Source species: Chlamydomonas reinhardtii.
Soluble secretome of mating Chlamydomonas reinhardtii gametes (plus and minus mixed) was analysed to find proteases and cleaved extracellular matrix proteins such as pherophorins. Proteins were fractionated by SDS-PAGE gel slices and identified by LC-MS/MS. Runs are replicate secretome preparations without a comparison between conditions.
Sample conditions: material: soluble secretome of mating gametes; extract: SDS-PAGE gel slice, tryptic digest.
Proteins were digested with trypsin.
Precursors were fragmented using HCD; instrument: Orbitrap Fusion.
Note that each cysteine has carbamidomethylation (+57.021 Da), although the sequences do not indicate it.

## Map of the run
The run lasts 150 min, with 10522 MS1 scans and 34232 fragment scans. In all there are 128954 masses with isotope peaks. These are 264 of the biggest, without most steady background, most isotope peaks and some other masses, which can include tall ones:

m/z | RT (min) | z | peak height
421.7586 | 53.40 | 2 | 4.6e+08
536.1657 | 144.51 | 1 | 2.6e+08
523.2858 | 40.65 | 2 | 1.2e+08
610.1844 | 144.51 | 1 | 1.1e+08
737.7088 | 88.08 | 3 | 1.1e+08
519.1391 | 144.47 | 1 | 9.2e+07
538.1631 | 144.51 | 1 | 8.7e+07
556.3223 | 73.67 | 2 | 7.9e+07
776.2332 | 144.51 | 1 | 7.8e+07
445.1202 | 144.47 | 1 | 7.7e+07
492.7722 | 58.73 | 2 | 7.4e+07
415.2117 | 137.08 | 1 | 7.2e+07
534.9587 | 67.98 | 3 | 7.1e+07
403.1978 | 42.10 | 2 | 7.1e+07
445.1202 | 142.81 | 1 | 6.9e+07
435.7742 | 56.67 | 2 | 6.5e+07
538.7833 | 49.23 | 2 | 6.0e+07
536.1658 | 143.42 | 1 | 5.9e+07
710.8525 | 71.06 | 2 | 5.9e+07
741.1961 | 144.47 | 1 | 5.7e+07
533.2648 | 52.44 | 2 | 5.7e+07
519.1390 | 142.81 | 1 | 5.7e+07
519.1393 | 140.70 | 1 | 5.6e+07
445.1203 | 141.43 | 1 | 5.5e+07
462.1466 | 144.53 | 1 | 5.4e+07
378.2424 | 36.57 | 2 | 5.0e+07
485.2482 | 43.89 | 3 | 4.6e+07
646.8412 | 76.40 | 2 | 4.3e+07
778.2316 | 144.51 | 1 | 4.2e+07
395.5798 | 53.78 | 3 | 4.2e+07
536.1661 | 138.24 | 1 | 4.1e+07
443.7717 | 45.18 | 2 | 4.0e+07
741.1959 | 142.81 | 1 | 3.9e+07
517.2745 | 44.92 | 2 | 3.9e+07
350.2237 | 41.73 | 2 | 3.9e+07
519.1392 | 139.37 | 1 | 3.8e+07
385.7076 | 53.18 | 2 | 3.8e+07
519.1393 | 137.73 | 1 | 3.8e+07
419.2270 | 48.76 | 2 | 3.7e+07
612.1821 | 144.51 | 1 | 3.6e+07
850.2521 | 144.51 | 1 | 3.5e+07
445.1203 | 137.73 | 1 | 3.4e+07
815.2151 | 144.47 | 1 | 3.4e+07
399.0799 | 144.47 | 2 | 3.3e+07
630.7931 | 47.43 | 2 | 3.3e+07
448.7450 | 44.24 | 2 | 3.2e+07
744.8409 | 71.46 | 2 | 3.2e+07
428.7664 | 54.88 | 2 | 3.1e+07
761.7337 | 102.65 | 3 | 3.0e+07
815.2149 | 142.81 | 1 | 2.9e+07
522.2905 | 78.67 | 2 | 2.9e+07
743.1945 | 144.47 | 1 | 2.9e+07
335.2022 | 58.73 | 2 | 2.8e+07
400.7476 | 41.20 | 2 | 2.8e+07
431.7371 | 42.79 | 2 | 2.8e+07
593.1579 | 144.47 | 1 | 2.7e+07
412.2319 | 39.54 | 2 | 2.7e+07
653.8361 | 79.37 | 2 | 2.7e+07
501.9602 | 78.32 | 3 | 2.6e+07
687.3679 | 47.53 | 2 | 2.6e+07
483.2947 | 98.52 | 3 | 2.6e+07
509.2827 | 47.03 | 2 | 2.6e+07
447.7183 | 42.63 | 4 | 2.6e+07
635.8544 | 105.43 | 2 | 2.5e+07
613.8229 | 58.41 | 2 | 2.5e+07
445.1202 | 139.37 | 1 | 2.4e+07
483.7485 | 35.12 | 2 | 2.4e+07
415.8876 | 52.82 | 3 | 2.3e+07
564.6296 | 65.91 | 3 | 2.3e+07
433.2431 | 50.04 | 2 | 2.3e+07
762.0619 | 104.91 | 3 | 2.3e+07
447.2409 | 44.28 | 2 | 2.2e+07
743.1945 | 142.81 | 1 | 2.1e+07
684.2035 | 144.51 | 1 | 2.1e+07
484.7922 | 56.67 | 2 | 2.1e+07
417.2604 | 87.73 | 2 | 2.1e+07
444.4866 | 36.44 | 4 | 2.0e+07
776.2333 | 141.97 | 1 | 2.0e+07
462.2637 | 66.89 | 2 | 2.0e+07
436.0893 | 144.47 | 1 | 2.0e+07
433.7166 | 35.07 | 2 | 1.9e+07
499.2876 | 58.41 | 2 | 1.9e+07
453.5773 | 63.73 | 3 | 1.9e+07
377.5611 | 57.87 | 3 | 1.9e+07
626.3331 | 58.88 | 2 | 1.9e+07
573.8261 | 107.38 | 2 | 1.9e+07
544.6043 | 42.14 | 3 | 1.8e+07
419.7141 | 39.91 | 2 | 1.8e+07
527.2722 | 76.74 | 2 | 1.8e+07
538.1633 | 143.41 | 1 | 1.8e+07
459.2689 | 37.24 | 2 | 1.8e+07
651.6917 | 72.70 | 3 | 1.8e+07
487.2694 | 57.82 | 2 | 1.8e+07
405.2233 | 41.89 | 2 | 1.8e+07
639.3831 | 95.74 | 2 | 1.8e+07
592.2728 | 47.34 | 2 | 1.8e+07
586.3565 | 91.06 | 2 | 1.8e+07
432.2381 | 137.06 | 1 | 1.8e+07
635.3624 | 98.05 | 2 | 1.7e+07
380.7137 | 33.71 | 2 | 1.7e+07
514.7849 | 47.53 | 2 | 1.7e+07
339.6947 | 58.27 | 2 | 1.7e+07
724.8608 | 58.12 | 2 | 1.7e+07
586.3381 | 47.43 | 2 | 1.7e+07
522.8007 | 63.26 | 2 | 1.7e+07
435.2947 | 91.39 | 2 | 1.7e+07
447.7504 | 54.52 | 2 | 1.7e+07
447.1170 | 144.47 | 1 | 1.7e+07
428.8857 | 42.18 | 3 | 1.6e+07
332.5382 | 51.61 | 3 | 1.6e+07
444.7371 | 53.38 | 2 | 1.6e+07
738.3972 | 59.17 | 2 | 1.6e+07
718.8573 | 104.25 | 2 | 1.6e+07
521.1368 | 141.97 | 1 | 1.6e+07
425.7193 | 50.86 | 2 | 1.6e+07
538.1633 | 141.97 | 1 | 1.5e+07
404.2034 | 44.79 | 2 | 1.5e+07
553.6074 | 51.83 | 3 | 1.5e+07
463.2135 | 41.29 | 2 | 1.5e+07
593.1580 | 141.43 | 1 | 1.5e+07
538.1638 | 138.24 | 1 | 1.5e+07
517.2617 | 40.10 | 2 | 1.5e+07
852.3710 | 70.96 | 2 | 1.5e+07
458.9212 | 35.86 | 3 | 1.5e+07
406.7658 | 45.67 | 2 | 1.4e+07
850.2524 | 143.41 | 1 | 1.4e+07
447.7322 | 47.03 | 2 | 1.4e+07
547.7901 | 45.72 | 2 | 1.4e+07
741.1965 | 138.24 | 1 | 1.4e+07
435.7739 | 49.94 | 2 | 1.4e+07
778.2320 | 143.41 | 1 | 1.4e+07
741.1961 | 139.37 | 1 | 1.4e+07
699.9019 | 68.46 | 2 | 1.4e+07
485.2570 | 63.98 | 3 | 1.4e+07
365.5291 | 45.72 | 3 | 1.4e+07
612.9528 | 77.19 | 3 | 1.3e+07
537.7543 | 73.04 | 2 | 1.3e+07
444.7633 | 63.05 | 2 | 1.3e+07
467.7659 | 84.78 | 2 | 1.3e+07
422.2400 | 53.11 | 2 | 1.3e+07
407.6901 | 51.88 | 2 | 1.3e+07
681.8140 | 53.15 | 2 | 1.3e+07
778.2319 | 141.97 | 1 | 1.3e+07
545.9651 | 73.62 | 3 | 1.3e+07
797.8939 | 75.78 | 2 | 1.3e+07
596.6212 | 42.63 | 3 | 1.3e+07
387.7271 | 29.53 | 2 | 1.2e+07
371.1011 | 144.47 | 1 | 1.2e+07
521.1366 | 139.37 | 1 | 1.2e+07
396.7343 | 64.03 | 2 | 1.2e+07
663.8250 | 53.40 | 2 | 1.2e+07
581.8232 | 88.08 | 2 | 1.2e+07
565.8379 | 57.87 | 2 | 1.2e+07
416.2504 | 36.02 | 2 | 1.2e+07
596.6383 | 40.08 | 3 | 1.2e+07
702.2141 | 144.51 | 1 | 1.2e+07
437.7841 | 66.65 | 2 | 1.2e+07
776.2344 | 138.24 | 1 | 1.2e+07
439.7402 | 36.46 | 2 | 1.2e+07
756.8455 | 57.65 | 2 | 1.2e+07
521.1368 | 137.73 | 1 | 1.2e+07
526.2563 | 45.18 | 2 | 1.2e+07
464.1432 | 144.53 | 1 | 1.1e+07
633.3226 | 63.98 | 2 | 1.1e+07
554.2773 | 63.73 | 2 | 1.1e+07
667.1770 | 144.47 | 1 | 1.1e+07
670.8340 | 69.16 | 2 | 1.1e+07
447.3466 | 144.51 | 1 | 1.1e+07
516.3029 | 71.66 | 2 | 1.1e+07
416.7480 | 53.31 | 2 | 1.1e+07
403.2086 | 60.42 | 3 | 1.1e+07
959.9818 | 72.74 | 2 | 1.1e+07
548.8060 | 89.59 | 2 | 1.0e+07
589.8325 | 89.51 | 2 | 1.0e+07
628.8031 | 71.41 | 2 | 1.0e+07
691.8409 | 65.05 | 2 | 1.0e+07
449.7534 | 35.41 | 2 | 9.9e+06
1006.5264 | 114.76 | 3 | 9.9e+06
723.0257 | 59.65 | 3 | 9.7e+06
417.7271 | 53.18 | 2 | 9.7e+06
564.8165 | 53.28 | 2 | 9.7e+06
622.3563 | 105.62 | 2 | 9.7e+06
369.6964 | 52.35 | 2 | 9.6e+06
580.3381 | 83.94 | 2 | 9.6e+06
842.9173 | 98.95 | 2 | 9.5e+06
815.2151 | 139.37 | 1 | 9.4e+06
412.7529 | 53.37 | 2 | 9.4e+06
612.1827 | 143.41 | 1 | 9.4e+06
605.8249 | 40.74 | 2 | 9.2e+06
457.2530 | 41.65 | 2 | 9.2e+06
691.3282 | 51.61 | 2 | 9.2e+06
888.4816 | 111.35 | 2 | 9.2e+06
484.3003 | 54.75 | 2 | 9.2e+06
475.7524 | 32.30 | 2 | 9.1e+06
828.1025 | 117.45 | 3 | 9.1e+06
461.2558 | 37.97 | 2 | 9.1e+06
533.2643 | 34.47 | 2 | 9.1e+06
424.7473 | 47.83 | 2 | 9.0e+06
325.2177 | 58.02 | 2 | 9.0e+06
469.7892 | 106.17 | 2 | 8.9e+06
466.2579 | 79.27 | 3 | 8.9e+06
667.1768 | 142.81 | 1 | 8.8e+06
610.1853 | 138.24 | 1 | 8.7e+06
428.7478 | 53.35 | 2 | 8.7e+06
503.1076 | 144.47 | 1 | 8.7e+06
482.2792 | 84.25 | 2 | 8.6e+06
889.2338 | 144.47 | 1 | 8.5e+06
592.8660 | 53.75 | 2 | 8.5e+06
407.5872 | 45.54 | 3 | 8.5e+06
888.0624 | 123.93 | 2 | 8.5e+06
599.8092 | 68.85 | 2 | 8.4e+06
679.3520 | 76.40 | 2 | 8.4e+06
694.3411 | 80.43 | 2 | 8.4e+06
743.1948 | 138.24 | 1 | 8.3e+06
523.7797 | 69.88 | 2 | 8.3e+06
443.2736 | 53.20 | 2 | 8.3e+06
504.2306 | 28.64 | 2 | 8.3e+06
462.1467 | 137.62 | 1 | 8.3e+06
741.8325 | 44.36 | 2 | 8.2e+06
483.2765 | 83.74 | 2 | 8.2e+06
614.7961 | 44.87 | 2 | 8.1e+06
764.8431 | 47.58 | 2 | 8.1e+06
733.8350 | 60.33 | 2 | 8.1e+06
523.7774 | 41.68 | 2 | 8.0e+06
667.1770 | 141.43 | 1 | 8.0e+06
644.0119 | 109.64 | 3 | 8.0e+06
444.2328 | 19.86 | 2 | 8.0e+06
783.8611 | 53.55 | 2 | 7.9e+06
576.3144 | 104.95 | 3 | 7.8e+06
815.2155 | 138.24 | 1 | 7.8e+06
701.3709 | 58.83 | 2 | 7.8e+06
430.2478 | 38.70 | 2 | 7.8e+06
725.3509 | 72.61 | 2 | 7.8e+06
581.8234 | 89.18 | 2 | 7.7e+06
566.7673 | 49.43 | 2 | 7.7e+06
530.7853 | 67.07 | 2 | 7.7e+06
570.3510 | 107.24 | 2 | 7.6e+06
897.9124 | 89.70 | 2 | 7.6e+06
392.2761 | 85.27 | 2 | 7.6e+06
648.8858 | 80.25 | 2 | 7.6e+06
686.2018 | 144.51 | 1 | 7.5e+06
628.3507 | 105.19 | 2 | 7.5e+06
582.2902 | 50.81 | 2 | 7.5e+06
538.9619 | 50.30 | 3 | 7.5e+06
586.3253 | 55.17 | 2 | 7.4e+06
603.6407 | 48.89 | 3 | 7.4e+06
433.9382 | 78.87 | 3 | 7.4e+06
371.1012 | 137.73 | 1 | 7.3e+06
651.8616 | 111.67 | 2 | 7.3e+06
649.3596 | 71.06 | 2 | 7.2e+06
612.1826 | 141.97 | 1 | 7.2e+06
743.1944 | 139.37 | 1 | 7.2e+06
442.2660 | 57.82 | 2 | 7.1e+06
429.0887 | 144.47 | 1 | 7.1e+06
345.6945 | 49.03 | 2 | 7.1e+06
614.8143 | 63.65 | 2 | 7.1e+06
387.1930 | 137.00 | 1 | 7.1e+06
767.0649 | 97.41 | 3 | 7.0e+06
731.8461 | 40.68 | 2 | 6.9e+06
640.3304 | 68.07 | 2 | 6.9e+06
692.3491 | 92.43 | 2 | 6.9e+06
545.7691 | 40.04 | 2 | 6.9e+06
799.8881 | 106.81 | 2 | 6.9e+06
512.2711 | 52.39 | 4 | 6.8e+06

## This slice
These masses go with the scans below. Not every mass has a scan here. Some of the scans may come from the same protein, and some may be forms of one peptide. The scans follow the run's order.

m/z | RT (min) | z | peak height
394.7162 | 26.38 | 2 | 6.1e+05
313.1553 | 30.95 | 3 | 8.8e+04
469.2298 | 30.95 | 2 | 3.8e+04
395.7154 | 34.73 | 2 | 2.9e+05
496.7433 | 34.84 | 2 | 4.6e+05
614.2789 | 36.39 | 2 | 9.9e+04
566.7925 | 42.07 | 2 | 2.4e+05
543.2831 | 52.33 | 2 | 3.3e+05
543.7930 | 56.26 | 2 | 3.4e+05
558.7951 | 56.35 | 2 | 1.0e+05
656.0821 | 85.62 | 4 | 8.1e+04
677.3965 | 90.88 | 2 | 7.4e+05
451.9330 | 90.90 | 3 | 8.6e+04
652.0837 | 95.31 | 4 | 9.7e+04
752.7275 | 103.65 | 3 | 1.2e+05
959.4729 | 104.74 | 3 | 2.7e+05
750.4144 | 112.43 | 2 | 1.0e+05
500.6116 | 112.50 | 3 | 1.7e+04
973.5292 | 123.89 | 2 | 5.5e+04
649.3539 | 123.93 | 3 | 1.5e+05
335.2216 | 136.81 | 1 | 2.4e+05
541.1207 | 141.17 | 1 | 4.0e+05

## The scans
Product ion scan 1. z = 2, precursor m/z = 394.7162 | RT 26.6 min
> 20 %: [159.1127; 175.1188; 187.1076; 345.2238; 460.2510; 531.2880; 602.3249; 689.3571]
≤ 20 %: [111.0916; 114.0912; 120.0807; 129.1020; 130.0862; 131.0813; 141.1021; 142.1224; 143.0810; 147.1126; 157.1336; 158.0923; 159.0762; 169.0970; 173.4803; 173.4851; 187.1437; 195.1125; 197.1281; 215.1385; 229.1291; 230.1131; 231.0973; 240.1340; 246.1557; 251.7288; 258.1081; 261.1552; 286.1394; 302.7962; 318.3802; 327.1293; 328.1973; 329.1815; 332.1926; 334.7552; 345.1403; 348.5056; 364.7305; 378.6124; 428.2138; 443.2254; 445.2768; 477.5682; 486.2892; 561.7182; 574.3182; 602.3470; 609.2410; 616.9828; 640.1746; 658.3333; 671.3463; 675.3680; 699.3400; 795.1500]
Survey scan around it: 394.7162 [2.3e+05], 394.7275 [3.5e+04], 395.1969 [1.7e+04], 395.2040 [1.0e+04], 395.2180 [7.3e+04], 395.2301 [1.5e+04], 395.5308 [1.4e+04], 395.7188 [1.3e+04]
Fragment ions: 175.12 y1; 246.16 y2; 345.22 y3; 460.25 y4; 531.29 y5; 602.32 y6; 689.36 y7; 187.11 b2; 329.18 b4; 158.09 y1-NH3; 229.13 y2-NH3; 328.20 y3-NH3; 443.23 y4-NH3; 671.35 y7-H2O; 169.10 b2-H2O; 240.13 b3-H2O; 159.11 a2; 131.08 int. SA-CO; 143.08 int. AA; 159.08 int. SA; 230.11 int. SAA; 258.11 int. AAD; 286.14 int. ADV; 345.14 int. SAAD
Ranking: {"VSAADVAR": "confident, 99%"}
Source protein: fructose-bisphosphate aldolase (CHLRE_02g093450v5, A8I9H5)

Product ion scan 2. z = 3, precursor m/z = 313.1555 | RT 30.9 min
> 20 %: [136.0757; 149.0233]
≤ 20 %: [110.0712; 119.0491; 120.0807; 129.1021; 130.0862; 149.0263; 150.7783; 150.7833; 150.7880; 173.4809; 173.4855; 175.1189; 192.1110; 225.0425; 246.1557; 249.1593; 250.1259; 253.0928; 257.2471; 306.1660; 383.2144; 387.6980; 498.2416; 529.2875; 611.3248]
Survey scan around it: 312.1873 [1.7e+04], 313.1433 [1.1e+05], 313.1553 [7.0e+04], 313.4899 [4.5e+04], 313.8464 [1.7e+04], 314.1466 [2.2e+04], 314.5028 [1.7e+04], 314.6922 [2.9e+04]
Fragment ions: 175.12 y1; 246.16 y2; 383.21 y3; 192.11 y3^2; 498.24 y4; 611.32 y5; 306.17 y5^2; 387.70 y6^2; 110.07 H immonium; 136.08 Y immonium
Ranking: {"YYLDHAR": "confident, 99%"}
Source protein: Uncharacterized protein (CHLRE_05g236150v5, A8J8D4)

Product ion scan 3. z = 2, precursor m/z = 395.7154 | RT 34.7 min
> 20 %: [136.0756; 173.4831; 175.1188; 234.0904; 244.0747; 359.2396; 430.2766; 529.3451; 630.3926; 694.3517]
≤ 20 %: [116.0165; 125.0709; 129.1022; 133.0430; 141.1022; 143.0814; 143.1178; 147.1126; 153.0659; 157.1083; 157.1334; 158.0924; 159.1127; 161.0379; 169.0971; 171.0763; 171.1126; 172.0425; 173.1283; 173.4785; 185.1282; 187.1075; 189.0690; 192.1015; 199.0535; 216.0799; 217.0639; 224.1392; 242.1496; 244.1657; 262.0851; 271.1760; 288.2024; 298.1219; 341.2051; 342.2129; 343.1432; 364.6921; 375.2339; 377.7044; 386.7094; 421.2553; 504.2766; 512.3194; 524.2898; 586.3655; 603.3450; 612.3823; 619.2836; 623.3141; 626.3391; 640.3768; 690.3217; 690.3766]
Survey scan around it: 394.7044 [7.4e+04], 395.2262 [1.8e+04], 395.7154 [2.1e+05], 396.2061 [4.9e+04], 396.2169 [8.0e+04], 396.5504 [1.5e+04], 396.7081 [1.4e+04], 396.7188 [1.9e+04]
Fragment ions: 175.12 y1; 288.20 y2; 359.24 y3; 430.28 y4; 529.35 y5; 630.39 y6; 262.09 b2; 157.11 y1-H2O; 158.09 y1-NH3; 271.18 y2-NH3; 342.21 y3-NH3; 512.32 y5-NH3; 612.38 y6-H2O; 244.07 b2-H2O; 343.14 b3-H2O; 133.04 a1; 234.09 a2; 386.71 parent-H2O^2; 143.08 int. AA; 143.12 int. VA-CO; 157.13 int. AL-CO; 171.11 int. VA; 185.13 int. AL; 242.15 int. VAA
Ranking: {"CTVAALR": "confident, 99%"}
Source protein: fructose-bisphosphate aldolase (CHLRE_02g093450v5, A8I9H5)

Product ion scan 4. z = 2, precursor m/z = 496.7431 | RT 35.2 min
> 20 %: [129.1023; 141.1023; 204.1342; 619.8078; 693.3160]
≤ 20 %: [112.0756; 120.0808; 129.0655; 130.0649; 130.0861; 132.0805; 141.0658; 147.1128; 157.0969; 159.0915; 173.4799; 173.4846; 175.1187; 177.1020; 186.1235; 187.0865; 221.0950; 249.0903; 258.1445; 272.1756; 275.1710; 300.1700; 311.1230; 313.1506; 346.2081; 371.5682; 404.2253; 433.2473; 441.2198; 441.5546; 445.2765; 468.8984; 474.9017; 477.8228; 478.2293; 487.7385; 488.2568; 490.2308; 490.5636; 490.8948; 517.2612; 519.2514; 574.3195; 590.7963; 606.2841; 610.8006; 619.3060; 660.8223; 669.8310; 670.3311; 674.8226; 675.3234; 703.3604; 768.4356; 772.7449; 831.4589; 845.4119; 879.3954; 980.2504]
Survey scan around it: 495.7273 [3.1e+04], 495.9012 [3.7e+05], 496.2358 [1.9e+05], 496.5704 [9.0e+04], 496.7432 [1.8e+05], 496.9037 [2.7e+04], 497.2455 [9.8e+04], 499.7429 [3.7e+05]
Fragment ions: 175.12 y1; 404.23 y3; 519.25 y4; 606.28 y5; 693.32 y6; 879.40 y7; 300.17 b2; 272.18 a2; 487.74 parent-H2O^2; 159.09 W immonium
Ranking: {"LWSSDQTR": "confident, 99%"}
Source protein: fructose-bisphosphate aldolase (CHLRE_02g093450v5, A8I9H5)
Likely also present: M[Oxidation]TGFSDKEEVAAGK/3 at m/z 495.90, with 147.11 y1; 204.13 y2; 249.09 b2; 275.17 y3; 346.21 y4; 445.28 y5; 574.32 y6; 703.36 y7; 831.46 y8

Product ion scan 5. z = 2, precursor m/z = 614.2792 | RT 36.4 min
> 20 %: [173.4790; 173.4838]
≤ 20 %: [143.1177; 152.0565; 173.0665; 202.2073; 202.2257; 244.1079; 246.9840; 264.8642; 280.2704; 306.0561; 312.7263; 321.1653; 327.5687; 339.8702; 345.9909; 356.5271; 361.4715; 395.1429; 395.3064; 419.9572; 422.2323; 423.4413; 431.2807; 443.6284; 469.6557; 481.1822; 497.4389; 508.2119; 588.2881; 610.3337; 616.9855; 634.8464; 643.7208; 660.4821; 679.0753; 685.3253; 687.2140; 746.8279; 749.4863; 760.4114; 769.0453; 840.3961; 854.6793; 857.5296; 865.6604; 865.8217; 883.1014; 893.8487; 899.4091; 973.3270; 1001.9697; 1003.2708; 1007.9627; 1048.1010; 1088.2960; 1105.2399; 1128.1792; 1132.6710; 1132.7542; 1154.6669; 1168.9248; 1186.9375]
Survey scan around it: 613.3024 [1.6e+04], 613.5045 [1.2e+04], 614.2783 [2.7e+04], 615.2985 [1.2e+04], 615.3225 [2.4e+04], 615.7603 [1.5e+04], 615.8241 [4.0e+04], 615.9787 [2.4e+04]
Fragment ions: 685.33 y8; 244.11 b2
Ranking: {"GWNGQPAGNGAAQ": "tentative, 60%", "something unlisted": "tentative, 40%"}
Source protein: fructose-bisphosphate aldolase (CHLRE_02g093450v5, A8I9H5), if the peptide is right

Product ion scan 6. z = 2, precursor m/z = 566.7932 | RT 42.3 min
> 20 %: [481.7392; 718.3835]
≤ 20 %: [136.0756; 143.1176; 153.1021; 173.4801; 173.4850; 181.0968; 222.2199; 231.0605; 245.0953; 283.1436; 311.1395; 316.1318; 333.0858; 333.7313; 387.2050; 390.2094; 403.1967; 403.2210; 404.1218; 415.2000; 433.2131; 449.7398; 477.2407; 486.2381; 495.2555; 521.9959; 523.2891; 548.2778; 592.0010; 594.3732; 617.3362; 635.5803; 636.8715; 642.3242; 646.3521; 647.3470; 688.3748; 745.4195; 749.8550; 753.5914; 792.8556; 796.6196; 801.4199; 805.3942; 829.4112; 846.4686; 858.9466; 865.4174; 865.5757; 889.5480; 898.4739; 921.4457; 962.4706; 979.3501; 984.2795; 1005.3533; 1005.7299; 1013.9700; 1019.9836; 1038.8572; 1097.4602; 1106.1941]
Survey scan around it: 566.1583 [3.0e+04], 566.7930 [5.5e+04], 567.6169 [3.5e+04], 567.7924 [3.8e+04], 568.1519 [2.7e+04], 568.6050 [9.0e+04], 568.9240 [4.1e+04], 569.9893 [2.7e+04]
Fragment ions: 390.21 y4; 477.24 y5; 548.28 y6; 647.35 y7; 718.38 y8; 865.42 y9; 433.21 y9^2; 962.47 y10; 481.74 y10^2; 415.20 b4; 486.24 b5; 801.42 y9-CH4SO; 898.47 y10-CH4SO; 449.74 y10-CH4SO^2; 153.10 b2-H2O; 143.12 a2; 387.21 a4; 245.10 int. PM[Oxidation]; 316.13 int. PM[Oxidation]A
Ranking: {"GLPM[Oxidation]AVASGGTR": "confident, 99%"}
Source protein: Uncharacterized protein (CHLRE_05g236150v5, A8J8D4)

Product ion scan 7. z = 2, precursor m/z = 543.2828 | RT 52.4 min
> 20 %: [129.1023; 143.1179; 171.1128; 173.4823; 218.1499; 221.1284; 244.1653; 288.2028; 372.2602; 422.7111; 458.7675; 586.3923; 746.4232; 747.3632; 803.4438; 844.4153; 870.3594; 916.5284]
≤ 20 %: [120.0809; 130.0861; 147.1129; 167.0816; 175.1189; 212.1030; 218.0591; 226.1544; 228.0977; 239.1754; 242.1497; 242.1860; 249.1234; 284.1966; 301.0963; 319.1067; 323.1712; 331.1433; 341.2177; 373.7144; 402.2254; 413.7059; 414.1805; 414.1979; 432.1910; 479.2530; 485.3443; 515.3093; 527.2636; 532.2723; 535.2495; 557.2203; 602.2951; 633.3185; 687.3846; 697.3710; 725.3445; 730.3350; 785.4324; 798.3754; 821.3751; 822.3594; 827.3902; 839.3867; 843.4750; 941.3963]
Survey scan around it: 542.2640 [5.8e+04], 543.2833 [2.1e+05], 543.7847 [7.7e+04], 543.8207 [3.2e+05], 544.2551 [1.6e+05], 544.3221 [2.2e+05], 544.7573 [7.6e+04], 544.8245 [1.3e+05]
Fragment ions: 175.12 y1; 288.20 y2; 532.27 y4; 633.32 y5; 747.36 y6; 844.42 y7; 422.71 y7^2; 479.25 y8^2; 242.15 b3; 730.34 y6-NH3; 827.39 y7-NH3; 413.71 y7-H2O^2; 414.20 y7-NH3^2; 557.22 int. PNTED
Ranking: {"AGLPNTEDIR": "confident, 99%"}
Source protein: fructose-bisphosphate aldolase (CHLRE_02g093450v5, A8I9H5)

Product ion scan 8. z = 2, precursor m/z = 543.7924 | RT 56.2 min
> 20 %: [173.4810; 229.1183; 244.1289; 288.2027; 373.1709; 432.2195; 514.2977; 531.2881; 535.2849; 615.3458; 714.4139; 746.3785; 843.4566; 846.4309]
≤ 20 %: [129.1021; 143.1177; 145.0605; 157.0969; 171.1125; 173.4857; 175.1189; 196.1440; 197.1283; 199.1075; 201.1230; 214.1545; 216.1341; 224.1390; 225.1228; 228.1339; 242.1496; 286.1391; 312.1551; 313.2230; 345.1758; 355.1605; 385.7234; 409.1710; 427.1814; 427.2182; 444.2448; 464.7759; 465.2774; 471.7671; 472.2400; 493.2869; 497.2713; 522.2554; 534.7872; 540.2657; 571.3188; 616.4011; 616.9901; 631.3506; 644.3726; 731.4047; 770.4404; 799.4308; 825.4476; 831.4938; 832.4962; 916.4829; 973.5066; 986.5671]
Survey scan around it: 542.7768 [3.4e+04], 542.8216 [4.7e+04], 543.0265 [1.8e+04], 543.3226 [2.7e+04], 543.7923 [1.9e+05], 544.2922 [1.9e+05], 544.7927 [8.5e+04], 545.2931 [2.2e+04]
Fragment ions: 175.12 y1; 288.20 y2; 514.30 y4; 615.35 y5; 714.41 y6; 843.46 y7; 471.77 y8^2; 145.06 b2; 244.13 b3; 373.17 b4; 472.24 b5; 497.27 y4-NH3; 825.45 y7-H2O; 355.16 b4-H2O; 216.13 a3; 345.18 a4; 444.24 a5; 534.79 parent-H2O^2; 535.28 parent-NH3^2; 129.10 int. GV-CO; 157.10 int. GV; 171.11 int. TP-CO; 199.11 int. TP; 201.12 int. VT; 229.12 int. VE; 286.14 int. GVE; 427.22 int. EVTP
Ranking: {"SGVEVTPELR": "confident, 99%"}
Source protein: Uncharacterized protein (CHLRE_05g236150v5, A8J8D4)
Likely also present: QLDSLVGAER/2 at m/z 544.29, with 242.15 b2; 432.22 y4; 531.29 y5; 644.37 y6; 731.40 y7; 846.43 y8

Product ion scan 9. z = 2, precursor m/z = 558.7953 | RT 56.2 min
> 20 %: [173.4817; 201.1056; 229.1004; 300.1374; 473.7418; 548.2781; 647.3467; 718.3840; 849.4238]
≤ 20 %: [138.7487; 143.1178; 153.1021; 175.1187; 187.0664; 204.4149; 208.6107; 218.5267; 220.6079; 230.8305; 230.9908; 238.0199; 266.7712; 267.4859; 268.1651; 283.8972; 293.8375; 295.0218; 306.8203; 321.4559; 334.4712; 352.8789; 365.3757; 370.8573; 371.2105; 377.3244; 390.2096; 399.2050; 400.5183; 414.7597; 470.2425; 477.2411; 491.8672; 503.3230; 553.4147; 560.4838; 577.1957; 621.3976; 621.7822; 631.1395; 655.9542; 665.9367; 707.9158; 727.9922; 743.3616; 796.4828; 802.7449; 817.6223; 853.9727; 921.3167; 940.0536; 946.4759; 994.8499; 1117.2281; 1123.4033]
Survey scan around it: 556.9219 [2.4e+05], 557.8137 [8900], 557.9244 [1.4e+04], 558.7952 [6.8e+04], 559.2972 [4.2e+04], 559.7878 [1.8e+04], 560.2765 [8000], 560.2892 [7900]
Compared with scan 6, this peptide measures about 16.00 Da lighter. Shared peaks include that scan's y4, y5, y6, y7 and y8. Moved by the same mass, divided by the ion's charge: scan 6's b4 to 399.21, b5 to 470.24, y9 to 849.42, y10 to 946.48, y10^2 to 473.74.
Fragment ions: 175.12 y1; 390.21 y4; 477.24 y5; 548.28 y6; 647.35 y7; 718.38 y8; 849.42 y9; 946.48 y10; 473.74 y10^2; 268.17 b3; 399.21 b4; 470.24 b5; 153.10 b2-H2O; 143.12 a2; 371.21 a4; 201.11 int. PM-CO; 229.10 int. PM; 300.14 int. PMA
Ranking: {"GLPMAVASGGTR": "confident, 99%"}
Source protein: Uncharacterized protein (CHLRE_05g236150v5, A8J8D4)

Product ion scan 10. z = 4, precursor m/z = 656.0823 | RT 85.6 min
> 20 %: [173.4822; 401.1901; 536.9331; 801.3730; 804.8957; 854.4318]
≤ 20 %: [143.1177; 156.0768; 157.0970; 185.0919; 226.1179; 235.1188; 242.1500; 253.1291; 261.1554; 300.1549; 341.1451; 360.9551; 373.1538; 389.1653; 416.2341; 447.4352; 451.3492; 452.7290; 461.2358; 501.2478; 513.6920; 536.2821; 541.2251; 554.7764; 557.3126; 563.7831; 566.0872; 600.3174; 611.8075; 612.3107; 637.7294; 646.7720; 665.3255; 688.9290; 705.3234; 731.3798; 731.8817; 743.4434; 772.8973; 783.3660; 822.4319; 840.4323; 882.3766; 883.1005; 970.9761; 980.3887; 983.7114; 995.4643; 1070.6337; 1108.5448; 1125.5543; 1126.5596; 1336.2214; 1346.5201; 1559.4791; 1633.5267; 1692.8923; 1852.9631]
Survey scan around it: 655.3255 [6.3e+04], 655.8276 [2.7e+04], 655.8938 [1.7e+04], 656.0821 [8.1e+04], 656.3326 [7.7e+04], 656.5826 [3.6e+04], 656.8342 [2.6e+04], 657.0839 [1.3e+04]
Fragment ions: 261.16 y3; 461.24 y5; 801.37 y9; 401.19 y9^2; 536.28 b5; 665.33 b6; 882.38 b8; 995.46 b9; 1108.54 b10; 554.78 b10^2; 731.38 b13^2; 804.90 b14^2; 536.93 b14^3; 854.43 b15^2; 783.37 y9-H2O; 226.12 int. PGA; 300.15 int. LEG; 341.15 int. PGAD; 373.15 int. PQM[Oxidation]; 501.25 int. KPQM[Oxidation]; 541.23 int. PGADAE; 731.88 b13^2 iso1
Ranking: {"HGVELEGCLLKPQM[Oxidation]VIPGADAEGGK": "fairly confident, 90%"}
Source protein: fructose-bisphosphate aldolase (CHLRE_02g093450v5, A8I9H5)

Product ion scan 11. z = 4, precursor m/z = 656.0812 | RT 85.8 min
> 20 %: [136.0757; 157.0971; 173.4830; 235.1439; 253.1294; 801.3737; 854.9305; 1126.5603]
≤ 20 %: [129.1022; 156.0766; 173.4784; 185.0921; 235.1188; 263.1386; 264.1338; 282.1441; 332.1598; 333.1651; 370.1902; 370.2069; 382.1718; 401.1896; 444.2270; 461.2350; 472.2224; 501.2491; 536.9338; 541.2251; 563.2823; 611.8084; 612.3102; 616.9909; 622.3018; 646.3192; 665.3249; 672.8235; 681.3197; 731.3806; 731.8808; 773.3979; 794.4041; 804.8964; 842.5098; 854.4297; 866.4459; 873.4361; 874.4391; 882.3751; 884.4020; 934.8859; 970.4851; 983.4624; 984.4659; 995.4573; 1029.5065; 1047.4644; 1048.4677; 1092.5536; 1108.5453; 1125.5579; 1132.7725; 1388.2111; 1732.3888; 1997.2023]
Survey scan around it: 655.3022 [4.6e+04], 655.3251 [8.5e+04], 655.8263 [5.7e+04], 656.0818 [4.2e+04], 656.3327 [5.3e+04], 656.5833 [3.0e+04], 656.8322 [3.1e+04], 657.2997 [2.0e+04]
The same precursor as scan 10 and at about the same time. Shared peaks include that scan's b10, b13^2, b14^2, b14^3, b15^2, y5, y9 and y9^2.
Fragment ions: 461.24 y5; 801.37 y9; 401.19 y9^2; 665.32 b6; 333.17 b6^2; 882.38 b8; 995.46 b9; 1108.55 b10; 731.38 b13^2; 804.90 b14^2; 536.93 b14^3; 854.43 b15^2; 129.10 y1-H2O; 970.49 y19-NH3^2; 874.44 parent^3; 444.23 int. GCLL; 472.22 int. PQM[Oxidation]V; 501.25 int. KPQM[Oxidation]; 541.23 int. PGADAE; 731.88 b13^2 iso1; 854.93 b15^2 iso1
Ranking: {"HGVELEGCLLKPQM[Oxidation]VIPGADAEGGK": "fairly confident, 90%"}
Source protein: fructose-bisphosphate aldolase (CHLRE_02g093450v5, A8I9H5)

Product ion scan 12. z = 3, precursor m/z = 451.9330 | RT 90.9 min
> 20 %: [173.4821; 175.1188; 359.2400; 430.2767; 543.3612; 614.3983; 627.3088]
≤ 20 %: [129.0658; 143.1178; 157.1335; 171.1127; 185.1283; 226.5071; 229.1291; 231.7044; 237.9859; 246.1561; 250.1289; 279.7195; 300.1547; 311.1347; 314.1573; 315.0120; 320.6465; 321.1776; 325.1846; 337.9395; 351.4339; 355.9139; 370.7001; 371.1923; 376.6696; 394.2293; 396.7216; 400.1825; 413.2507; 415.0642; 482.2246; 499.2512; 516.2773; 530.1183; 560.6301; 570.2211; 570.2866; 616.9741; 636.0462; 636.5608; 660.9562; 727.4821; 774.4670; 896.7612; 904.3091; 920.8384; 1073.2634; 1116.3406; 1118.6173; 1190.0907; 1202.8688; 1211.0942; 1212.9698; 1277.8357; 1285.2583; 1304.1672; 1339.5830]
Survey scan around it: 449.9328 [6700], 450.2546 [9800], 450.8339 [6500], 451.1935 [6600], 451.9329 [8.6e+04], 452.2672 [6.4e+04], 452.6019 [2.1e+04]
Fragment ions: 175.12 y1; 246.16 y2; 359.24 y3; 430.28 y4; 543.36 y5; 614.40 y6; 727.48 y7; 171.11 b2; 300.15 b3; 371.19 b4; 499.25 b5; 627.31 b6; 229.13 y2-NH3; 413.25 y4-NH3; 482.22 b5-NH3; 143.12 a2; 157.13 int. LA-CO; 185.13 int. LA; 400.18 int. AEAQ
Ranking: {"VAEAQQLALALAR": "confident, 99%"}
Source protein: fructose-bisphosphate aldolase (CHLRE_02g093450v5, A8I9H5)

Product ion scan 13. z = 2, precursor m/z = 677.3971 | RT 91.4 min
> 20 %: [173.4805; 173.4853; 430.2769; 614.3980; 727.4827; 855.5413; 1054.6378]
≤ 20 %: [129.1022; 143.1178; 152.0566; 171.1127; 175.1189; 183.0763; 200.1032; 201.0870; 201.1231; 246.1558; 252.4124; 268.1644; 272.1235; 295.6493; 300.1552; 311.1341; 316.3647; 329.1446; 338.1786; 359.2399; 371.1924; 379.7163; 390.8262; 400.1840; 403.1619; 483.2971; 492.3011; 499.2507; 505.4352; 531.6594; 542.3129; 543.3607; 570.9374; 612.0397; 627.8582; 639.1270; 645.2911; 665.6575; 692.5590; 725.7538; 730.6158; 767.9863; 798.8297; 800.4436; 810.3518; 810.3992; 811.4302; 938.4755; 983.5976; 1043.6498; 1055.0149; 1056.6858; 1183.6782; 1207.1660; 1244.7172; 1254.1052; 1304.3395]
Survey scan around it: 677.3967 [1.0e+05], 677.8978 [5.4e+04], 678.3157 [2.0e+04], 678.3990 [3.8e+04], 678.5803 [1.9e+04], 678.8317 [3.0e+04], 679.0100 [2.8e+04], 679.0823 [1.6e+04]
Same neutral mass as scan 12, in a different charge state and at about the same time. Shared peaks include scan 12's b5, y1, y2, y3, y4, y5, y6 and y7.
Fragment ions: 175.12 y1; 246.16 y2; 359.24 y3; 430.28 y4; 543.36 y5; 614.40 y6; 727.48 y7; 855.54 y8; 983.60 y9; 492.30 y9^2; 1054.64 y10; 1183.68 y11; 627.86 y12^2; 171.11 b2; 300.16 b3; 371.19 b4; 499.25 b5; 811.43 b8; 143.12 a2; 183.08 int. AE-H2O; 200.10 int. AQ; 201.09 int. AE; 272.12 int. AEA; 311.13 int. EAQ-H2O; 329.14 int. EAQ; 400.18 int. AEAQ
Ranking: {"VAEAQQLALALAR": "confident, 99%"}
Source protein: fructose-bisphosphate aldolase (CHLRE_02g093450v5, A8I9H5)

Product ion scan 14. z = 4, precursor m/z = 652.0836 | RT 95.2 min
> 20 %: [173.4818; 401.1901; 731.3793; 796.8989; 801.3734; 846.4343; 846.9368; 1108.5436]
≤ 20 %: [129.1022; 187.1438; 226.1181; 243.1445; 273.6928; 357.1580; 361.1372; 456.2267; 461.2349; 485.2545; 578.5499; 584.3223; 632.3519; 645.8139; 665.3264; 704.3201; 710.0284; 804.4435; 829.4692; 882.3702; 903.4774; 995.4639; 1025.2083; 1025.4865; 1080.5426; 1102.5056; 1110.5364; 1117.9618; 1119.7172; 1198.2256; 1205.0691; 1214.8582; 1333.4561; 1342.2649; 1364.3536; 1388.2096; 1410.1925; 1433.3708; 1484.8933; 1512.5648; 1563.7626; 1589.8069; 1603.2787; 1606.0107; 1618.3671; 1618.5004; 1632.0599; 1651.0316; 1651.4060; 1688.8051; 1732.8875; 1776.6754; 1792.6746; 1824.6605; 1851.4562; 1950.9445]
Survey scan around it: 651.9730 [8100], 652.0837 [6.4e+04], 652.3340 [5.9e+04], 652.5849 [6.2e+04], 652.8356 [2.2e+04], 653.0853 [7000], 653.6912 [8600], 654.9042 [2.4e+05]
Against scan 11, this peptide measures about 15.99 Da lighter. Shared peaks include scan 11's b6, b8, b9, b10, b13^2, y5, y9 and y9^2. Shifted by that mass, divided by the ion's charge: scan 11's b14^2 to 796.90, b15^2 to 846.43.
Fragment ions: 461.23 y5; 704.32 y8; 801.37 y9; 401.19 y9^2; 665.33 b6; 882.37 b8; 995.46 b9; 1108.54 b10; 731.38 b13^2; 796.90 b14^2; 846.43 b15^2; 129.10 y1-H2O; 243.14 y3-H2O; 1080.54 a10; 226.12 int. PQ; 357.16 int. PQM; 456.23 int. PQMV; 485.25 int. KPQM; 846.94 b15^2 iso1
Ranking: {"HGVELEGCLLKPQMVIPGADAEGGK": "fairly confident, 90%"}
Source protein: fructose-bisphosphate aldolase (CHLRE_02g093450v5, A8I9H5)

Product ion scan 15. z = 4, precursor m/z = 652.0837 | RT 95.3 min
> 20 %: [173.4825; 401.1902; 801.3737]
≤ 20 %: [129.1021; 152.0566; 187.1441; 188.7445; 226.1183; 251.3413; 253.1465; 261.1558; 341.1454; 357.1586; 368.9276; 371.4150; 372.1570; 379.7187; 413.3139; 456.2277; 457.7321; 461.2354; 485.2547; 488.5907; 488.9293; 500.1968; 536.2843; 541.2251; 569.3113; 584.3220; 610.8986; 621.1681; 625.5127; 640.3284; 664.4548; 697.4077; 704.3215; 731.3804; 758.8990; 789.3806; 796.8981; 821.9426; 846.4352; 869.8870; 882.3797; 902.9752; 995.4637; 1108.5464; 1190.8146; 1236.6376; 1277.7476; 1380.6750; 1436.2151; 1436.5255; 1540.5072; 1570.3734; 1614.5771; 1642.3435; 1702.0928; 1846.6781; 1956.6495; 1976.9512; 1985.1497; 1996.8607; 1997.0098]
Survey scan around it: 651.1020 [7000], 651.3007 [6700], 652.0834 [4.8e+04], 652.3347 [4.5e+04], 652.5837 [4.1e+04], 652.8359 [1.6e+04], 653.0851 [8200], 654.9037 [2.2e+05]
The same precursor as scan 14 and at about the same time. Shared peaks include that scan's b10, b13^2, b14^2, b15^2, y5, y8, y9 and y9^2.
Fragment ions: 261.16 y3; 461.24 y5; 704.32 y8; 801.37 y9; 401.19 y9^2; 457.73 y10^2; 536.28 b5; 882.38 b8; 995.46 b9; 1108.55 b10; 1236.64 b11; 731.38 b13^2; 796.90 b14^2; 846.44 b15^2; 902.98 b16^2; 129.10 y1-H2O; 226.12 int. PQ; 341.15 int. PGAD; 357.16 int. PQM; 456.23 int. PQMV; 485.25 int. KPQM; 541.23 int. PGADAE; 569.31 int. PQMVI
Ranking: {"HGVELEGCLLKPQMVIPGADAEGGK": "confident, 99%"}
Source protein: fructose-bisphosphate aldolase (CHLRE_02g093450v5, A8I9H5)

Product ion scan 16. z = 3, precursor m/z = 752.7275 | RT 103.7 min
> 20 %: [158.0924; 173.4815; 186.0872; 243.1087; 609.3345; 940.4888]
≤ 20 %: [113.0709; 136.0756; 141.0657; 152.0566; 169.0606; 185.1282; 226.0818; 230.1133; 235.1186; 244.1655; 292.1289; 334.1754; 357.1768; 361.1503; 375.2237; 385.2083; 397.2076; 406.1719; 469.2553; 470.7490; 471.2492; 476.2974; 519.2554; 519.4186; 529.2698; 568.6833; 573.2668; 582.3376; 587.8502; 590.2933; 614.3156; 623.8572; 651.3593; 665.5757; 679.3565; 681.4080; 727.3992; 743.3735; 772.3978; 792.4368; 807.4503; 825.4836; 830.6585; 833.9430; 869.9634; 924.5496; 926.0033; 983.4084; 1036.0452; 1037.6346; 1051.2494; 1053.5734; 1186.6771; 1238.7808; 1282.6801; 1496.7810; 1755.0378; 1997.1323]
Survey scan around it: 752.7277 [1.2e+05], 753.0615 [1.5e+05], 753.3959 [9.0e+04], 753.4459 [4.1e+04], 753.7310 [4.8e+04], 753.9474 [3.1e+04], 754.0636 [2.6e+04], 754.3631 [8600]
Fragment ions: 375.22 y3; 609.33 y5; 772.40 y6; 940.49 y8; 470.75 y8^2; 1053.57 y9; 1282.68 y11; 1496.78 y13; 833.94 y15^2; 926.00 y17^2; 1036.05 y19^2; 186.09 b2; 243.11 b3; 406.17 b4; 519.26 b5; 590.29 b6; 169.06 b2-NH3; 226.08 b3-NH3; 573.27 b6-NH3; 743.37 b8-NH3; 158.09 a2; 185.13 int. LA; 230.11 int. TQ; 235.12 int. PH; 292.13 int. AGY; 334.18 int. GYL; 357.18 int. AAVD; 385.21 int. AVDV; 476.30 int. PHLK; 679.36 int. PAYPHL; 136.08 Y immonium; 471.25 y8^2 iso1
Ranking: {"NAGYLAAVDVTQLPAYPHLKD": "confident, 99%"}
Source protein: Uncharacterized protein (CHLRE_05g236150v5, A8J8D4)
Likely also present: FALHLVPSGILNPK/2 at m/z 753.45, with 244.17 y2; 469.26 b4; 582.34 b5; 681.41 b6; 825.48 y8; 924.55 y9; 1037.63 y10

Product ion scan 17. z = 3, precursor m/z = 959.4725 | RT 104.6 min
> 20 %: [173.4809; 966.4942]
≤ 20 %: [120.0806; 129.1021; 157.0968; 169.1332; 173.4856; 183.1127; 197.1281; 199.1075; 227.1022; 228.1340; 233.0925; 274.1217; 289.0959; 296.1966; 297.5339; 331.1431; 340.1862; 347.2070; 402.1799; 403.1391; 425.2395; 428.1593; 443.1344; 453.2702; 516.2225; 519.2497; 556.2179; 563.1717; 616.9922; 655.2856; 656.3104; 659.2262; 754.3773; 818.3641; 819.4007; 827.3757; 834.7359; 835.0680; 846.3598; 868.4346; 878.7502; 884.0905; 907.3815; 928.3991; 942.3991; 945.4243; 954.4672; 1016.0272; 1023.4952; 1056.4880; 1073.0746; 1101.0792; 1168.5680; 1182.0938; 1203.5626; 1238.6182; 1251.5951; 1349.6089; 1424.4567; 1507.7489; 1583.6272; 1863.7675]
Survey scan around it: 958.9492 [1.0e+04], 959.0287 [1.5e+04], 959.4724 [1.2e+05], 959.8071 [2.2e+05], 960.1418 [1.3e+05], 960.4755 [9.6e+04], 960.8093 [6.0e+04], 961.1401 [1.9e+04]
Fragment ions: 519.25 y4; 656.31 y5; 827.38 y7; 942.40 y8; 1168.57 y10; 1507.75 y13; 754.38 y13^2; 868.43 y15^2; 966.49 y17^2; 1016.03 y18^2; 1101.08 y20^2; 274.12 b2; 402.18 b3; 516.22 b4; 846.36 b7; 945.42 b8; 659.23 b5-NH3; 928.40 b8-NH3; 818.36 a7; 296.20 int. VPV; 331.14 int. CGL; 340.19 int. PEI; 403.14 int. CQN; 425.24 int. PVVE; 453.27 int. PEIL; 563.17 int. CQNC
Ranking: {"ICQNCGLVPVVEPEILIDGNHSQER": "confident, 99%"}
Source protein: fructose-bisphosphate aldolase (CHLRE_02g093450v5, A8I9H5)

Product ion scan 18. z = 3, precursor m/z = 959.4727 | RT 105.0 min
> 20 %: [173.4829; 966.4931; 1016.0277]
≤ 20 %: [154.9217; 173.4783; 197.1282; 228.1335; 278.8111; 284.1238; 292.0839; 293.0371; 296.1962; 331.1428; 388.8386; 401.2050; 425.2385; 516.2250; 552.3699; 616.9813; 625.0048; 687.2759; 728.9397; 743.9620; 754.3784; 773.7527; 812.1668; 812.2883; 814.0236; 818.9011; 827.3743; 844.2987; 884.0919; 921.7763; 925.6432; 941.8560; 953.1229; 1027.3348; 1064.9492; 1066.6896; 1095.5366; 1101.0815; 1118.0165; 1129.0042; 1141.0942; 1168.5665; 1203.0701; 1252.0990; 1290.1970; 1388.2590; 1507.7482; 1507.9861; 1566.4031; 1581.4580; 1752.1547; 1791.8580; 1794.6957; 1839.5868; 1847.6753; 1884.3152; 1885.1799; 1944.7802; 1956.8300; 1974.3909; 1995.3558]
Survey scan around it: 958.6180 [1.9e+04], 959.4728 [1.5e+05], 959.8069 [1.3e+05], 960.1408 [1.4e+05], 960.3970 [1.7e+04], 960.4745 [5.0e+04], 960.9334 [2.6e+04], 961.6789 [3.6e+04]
The same precursor as scan 17 and at about the same time. Recurring here: that scan's b4, y7, y10, y13, y13^2, y17^2, y18^2 and y20^2.
Fragment ions: 827.37 y7; 1168.57 y10; 1507.75 y13; 754.38 y13^2; 818.90 y14^2; 966.49 y17^2; 1016.03 y18^2; 1101.08 y20^2; 921.78 y24^3; 516.23 b4; 296.20 int. VPV; 331.14 int. CGL; 425.24 int. PVVE
Ranking: {"ICQNCGLVPVVEPEILIDGNHSQER": "fairly confident, 90%"}
Source protein: fructose-bisphosphate aldolase (CHLRE_02g093450v5, A8I9H5)

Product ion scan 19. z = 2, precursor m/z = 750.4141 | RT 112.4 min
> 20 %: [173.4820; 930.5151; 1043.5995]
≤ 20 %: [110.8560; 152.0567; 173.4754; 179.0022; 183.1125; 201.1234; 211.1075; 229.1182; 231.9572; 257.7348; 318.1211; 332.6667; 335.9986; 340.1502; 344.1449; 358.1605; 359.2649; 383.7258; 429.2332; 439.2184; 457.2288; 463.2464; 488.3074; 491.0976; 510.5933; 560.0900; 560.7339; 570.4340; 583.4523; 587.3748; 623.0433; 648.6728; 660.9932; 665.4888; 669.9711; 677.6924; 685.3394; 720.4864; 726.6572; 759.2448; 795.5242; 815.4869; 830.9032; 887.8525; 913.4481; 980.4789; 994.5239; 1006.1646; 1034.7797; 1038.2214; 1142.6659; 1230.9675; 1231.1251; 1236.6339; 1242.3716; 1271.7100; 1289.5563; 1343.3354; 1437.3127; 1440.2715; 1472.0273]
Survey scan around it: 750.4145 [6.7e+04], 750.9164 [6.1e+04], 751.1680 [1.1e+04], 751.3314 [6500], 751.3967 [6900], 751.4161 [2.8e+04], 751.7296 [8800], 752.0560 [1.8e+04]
Fragment ions: 359.26 y3; 488.31 y4; 587.37 y5; 815.49 y7; 930.52 y8; 1043.60 y9; 1142.67 y10; 1271.71 y11; 229.12 b2; 358.16 b3; 457.23 b4; 685.34 b6; 913.45 b8; 211.11 b2-H2O; 340.15 b3-H2O; 439.22 b4-H2O; 1236.63 b11-H2O; 201.12 a2; 429.23 a4; 344.14 int. DEV
Ranking: {"EVEVIDEVVEIVK": "confident, 99%"}
Source protein: Uncharacterized protein (CHLRE_05g236150v5, A8J8D4)

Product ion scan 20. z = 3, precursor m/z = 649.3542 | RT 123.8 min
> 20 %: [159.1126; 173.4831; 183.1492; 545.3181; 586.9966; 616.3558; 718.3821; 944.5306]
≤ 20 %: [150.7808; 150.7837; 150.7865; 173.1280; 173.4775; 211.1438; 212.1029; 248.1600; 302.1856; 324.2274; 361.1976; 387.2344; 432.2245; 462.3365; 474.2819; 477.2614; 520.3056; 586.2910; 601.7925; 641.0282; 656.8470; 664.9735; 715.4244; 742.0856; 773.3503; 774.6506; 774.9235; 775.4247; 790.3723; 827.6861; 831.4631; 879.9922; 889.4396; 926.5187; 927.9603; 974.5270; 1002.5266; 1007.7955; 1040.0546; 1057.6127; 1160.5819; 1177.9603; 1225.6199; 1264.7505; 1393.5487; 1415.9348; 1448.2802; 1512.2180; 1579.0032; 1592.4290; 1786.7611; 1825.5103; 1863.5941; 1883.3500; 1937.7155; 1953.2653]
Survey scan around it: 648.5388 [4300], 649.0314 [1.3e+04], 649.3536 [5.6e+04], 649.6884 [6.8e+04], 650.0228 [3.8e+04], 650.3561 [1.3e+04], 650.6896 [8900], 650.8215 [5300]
Fragment ions: 361.20 y2; 474.28 y3; 545.32 y4; 616.36 y5; 715.42 y6; 944.53 y9; 1057.61 y10; 432.22 b4; 790.37 b7; 889.44 b8; 1002.53 b9; 926.52 y9-H2O; 520.31 y10-H2O^2; 773.35 b7-NH3; 974.53 a9
Ranking: {"FGQVTEQVIGATVAALWR": "confident, 99%"}
Source protein: fructose-bisphosphate aldolase (CHLRE_02g093450v5, A8I9H5)

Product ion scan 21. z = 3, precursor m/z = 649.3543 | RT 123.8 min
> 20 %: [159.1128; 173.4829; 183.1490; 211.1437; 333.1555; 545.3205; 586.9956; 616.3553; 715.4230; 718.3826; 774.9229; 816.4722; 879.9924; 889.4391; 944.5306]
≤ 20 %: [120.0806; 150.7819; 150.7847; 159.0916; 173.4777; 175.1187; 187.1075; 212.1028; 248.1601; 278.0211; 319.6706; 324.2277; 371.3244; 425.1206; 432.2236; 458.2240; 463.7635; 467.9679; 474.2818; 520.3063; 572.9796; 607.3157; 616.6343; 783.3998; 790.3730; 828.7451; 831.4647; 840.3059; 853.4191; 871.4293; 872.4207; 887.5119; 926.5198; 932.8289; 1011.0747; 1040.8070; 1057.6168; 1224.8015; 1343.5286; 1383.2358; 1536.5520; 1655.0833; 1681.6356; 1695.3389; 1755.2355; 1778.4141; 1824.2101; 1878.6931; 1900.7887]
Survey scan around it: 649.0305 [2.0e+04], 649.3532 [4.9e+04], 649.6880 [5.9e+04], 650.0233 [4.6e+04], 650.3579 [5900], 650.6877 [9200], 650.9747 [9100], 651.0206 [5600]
The same precursor as scan 20 and at about the same time. Recurring here: scan 20's b7, b8, y3, y4, y5, y6, y9 and y10.
Fragment ions: 175.12 y1; 474.28 y3; 545.32 y4; 616.36 y5; 715.42 y6; 816.47 y7; 887.51 y8; 944.53 y9; 1057.62 y10; 333.16 b3; 432.22 b4; 790.37 b7; 889.44 b8; 926.52 y9-H2O; 463.76 y9-H2O^2; 520.31 y10-H2O^2; 871.43 b8-H2O; 872.42 b8-NH3; 458.22 int. QVTE; 120.08 F immonium; 159.09 W immonium
Ranking: {"FGQVTEQVIGATVAALWR": "confident, 99%"}
Source protein: fructose-bisphosphate aldolase (CHLRE_02g093450v5, A8I9H5)

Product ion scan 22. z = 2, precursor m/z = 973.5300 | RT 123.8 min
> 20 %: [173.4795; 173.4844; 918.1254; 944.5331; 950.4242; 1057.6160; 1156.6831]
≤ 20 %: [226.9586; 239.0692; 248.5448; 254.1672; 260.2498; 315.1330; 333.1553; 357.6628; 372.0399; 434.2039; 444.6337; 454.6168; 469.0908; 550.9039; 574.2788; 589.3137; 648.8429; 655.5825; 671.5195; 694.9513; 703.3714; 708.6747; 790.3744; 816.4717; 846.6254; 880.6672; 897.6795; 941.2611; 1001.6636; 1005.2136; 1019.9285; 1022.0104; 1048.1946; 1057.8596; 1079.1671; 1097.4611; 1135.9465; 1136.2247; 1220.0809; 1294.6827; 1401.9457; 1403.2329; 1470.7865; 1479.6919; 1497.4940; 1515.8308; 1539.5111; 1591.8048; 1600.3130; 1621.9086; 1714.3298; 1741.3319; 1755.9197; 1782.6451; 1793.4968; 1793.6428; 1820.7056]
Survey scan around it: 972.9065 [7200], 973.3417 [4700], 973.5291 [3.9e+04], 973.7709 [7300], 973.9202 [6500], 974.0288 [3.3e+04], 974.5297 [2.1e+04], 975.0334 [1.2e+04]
The same neutral mass as scan 21, at another charge and at about the same time. Shared peaks include scan 21's b3, b7, y7, y9 and y10.
Fragment ions: 816.47 y7; 944.53 y9; 1057.62 y10; 1156.68 y11; 333.16 b3; 790.37 b7
Ranking: {"FGQVTEQVIGATVAALWR": "fairly confident, 90%"}
Source protein: fructose-bisphosphate aldolase (CHLRE_02g093450v5, A8I9H5)

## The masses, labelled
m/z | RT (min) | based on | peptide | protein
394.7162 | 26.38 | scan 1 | VSAADVAR | fructose-bisphosphate aldolase (A8I9H5)
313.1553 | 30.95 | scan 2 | YYLDHAR | Uncharacterized protein (A8J8D4)
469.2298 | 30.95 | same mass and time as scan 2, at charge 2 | YYLDHAR | Uncharacterized protein (A8J8D4)
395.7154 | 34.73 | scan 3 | CTVAALR | fructose-bisphosphate aldolase (A8I9H5)
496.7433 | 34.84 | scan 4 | LWSSDQTR | fructose-bisphosphate aldolase (A8I9H5)
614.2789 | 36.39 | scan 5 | GWNGQPAGNGAAQ (uncertain) | fructose-bisphosphate aldolase (A8I9H5), if the peptide is right
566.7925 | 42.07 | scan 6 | GLPM[Oxidation]AVASGGTR | Uncharacterized protein (A8J8D4)
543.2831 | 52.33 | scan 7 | AGLPNTEDIR | fructose-bisphosphate aldolase (A8I9H5)
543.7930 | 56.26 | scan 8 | SGVEVTPELR | Uncharacterized protein (A8J8D4)
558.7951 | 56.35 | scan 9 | GLPMAVASGGTR | Uncharacterized protein (A8J8D4)
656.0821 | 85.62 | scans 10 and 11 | HGVELEGCLLKPQM[Oxidation]VIPGADAEGGK | fructose-bisphosphate aldolase (A8I9H5)
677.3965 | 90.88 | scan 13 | VAEAQQLALALAR | fructose-bisphosphate aldolase (A8I9H5)
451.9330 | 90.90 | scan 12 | VAEAQQLALALAR | fructose-bisphosphate aldolase (A8I9H5)
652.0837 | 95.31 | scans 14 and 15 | HGVELEGCLLKPQMVIPGADAEGGK | fructose-bisphosphate aldolase (A8I9H5)
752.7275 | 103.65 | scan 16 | NAGYLAAVDVTQLPAYPHLKD | Uncharacterized protein (A8J8D4)
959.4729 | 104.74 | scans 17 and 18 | ICQNCGLVPVVEPEILIDGNHSQER | fructose-bisphosphate aldolase (A8I9H5)
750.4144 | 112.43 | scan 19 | EVEVIDEVVEIVK | Uncharacterized protein (A8J8D4)
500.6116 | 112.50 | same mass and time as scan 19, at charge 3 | EVEVIDEVVEIVK | Uncharacterized protein (A8J8D4)
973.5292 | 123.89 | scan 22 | FGQVTEQVIGATVAALWR | fructose-bisphosphate aldolase (A8I9H5)
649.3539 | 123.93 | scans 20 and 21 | FGQVTEQVIGATVAALWR | fructose-bisphosphate aldolase (A8I9H5)
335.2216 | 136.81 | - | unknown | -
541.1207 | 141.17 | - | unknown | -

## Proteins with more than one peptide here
- Scans 1, 3, 4, 7, 10, 11, 12, 13, 14, 15, 17, 18, 20, 21 and 22: 8 peptides of fructose-bisphosphate aldolase (CHLRE_02g093450v5, A8I9H5). These scans cover residues 36-45, 166-248 and 306-326 of its 370 residues. Scan 5 may belong here too.
- Scans 2, 6, 8, 9, 16 and 19: 5 peptides of Uncharacterized protein (CHLRE_05g236150v5, A8J8D4). These scans cover residues 94-103, 113-132, 138-149 and 213-233 of its 233 residues.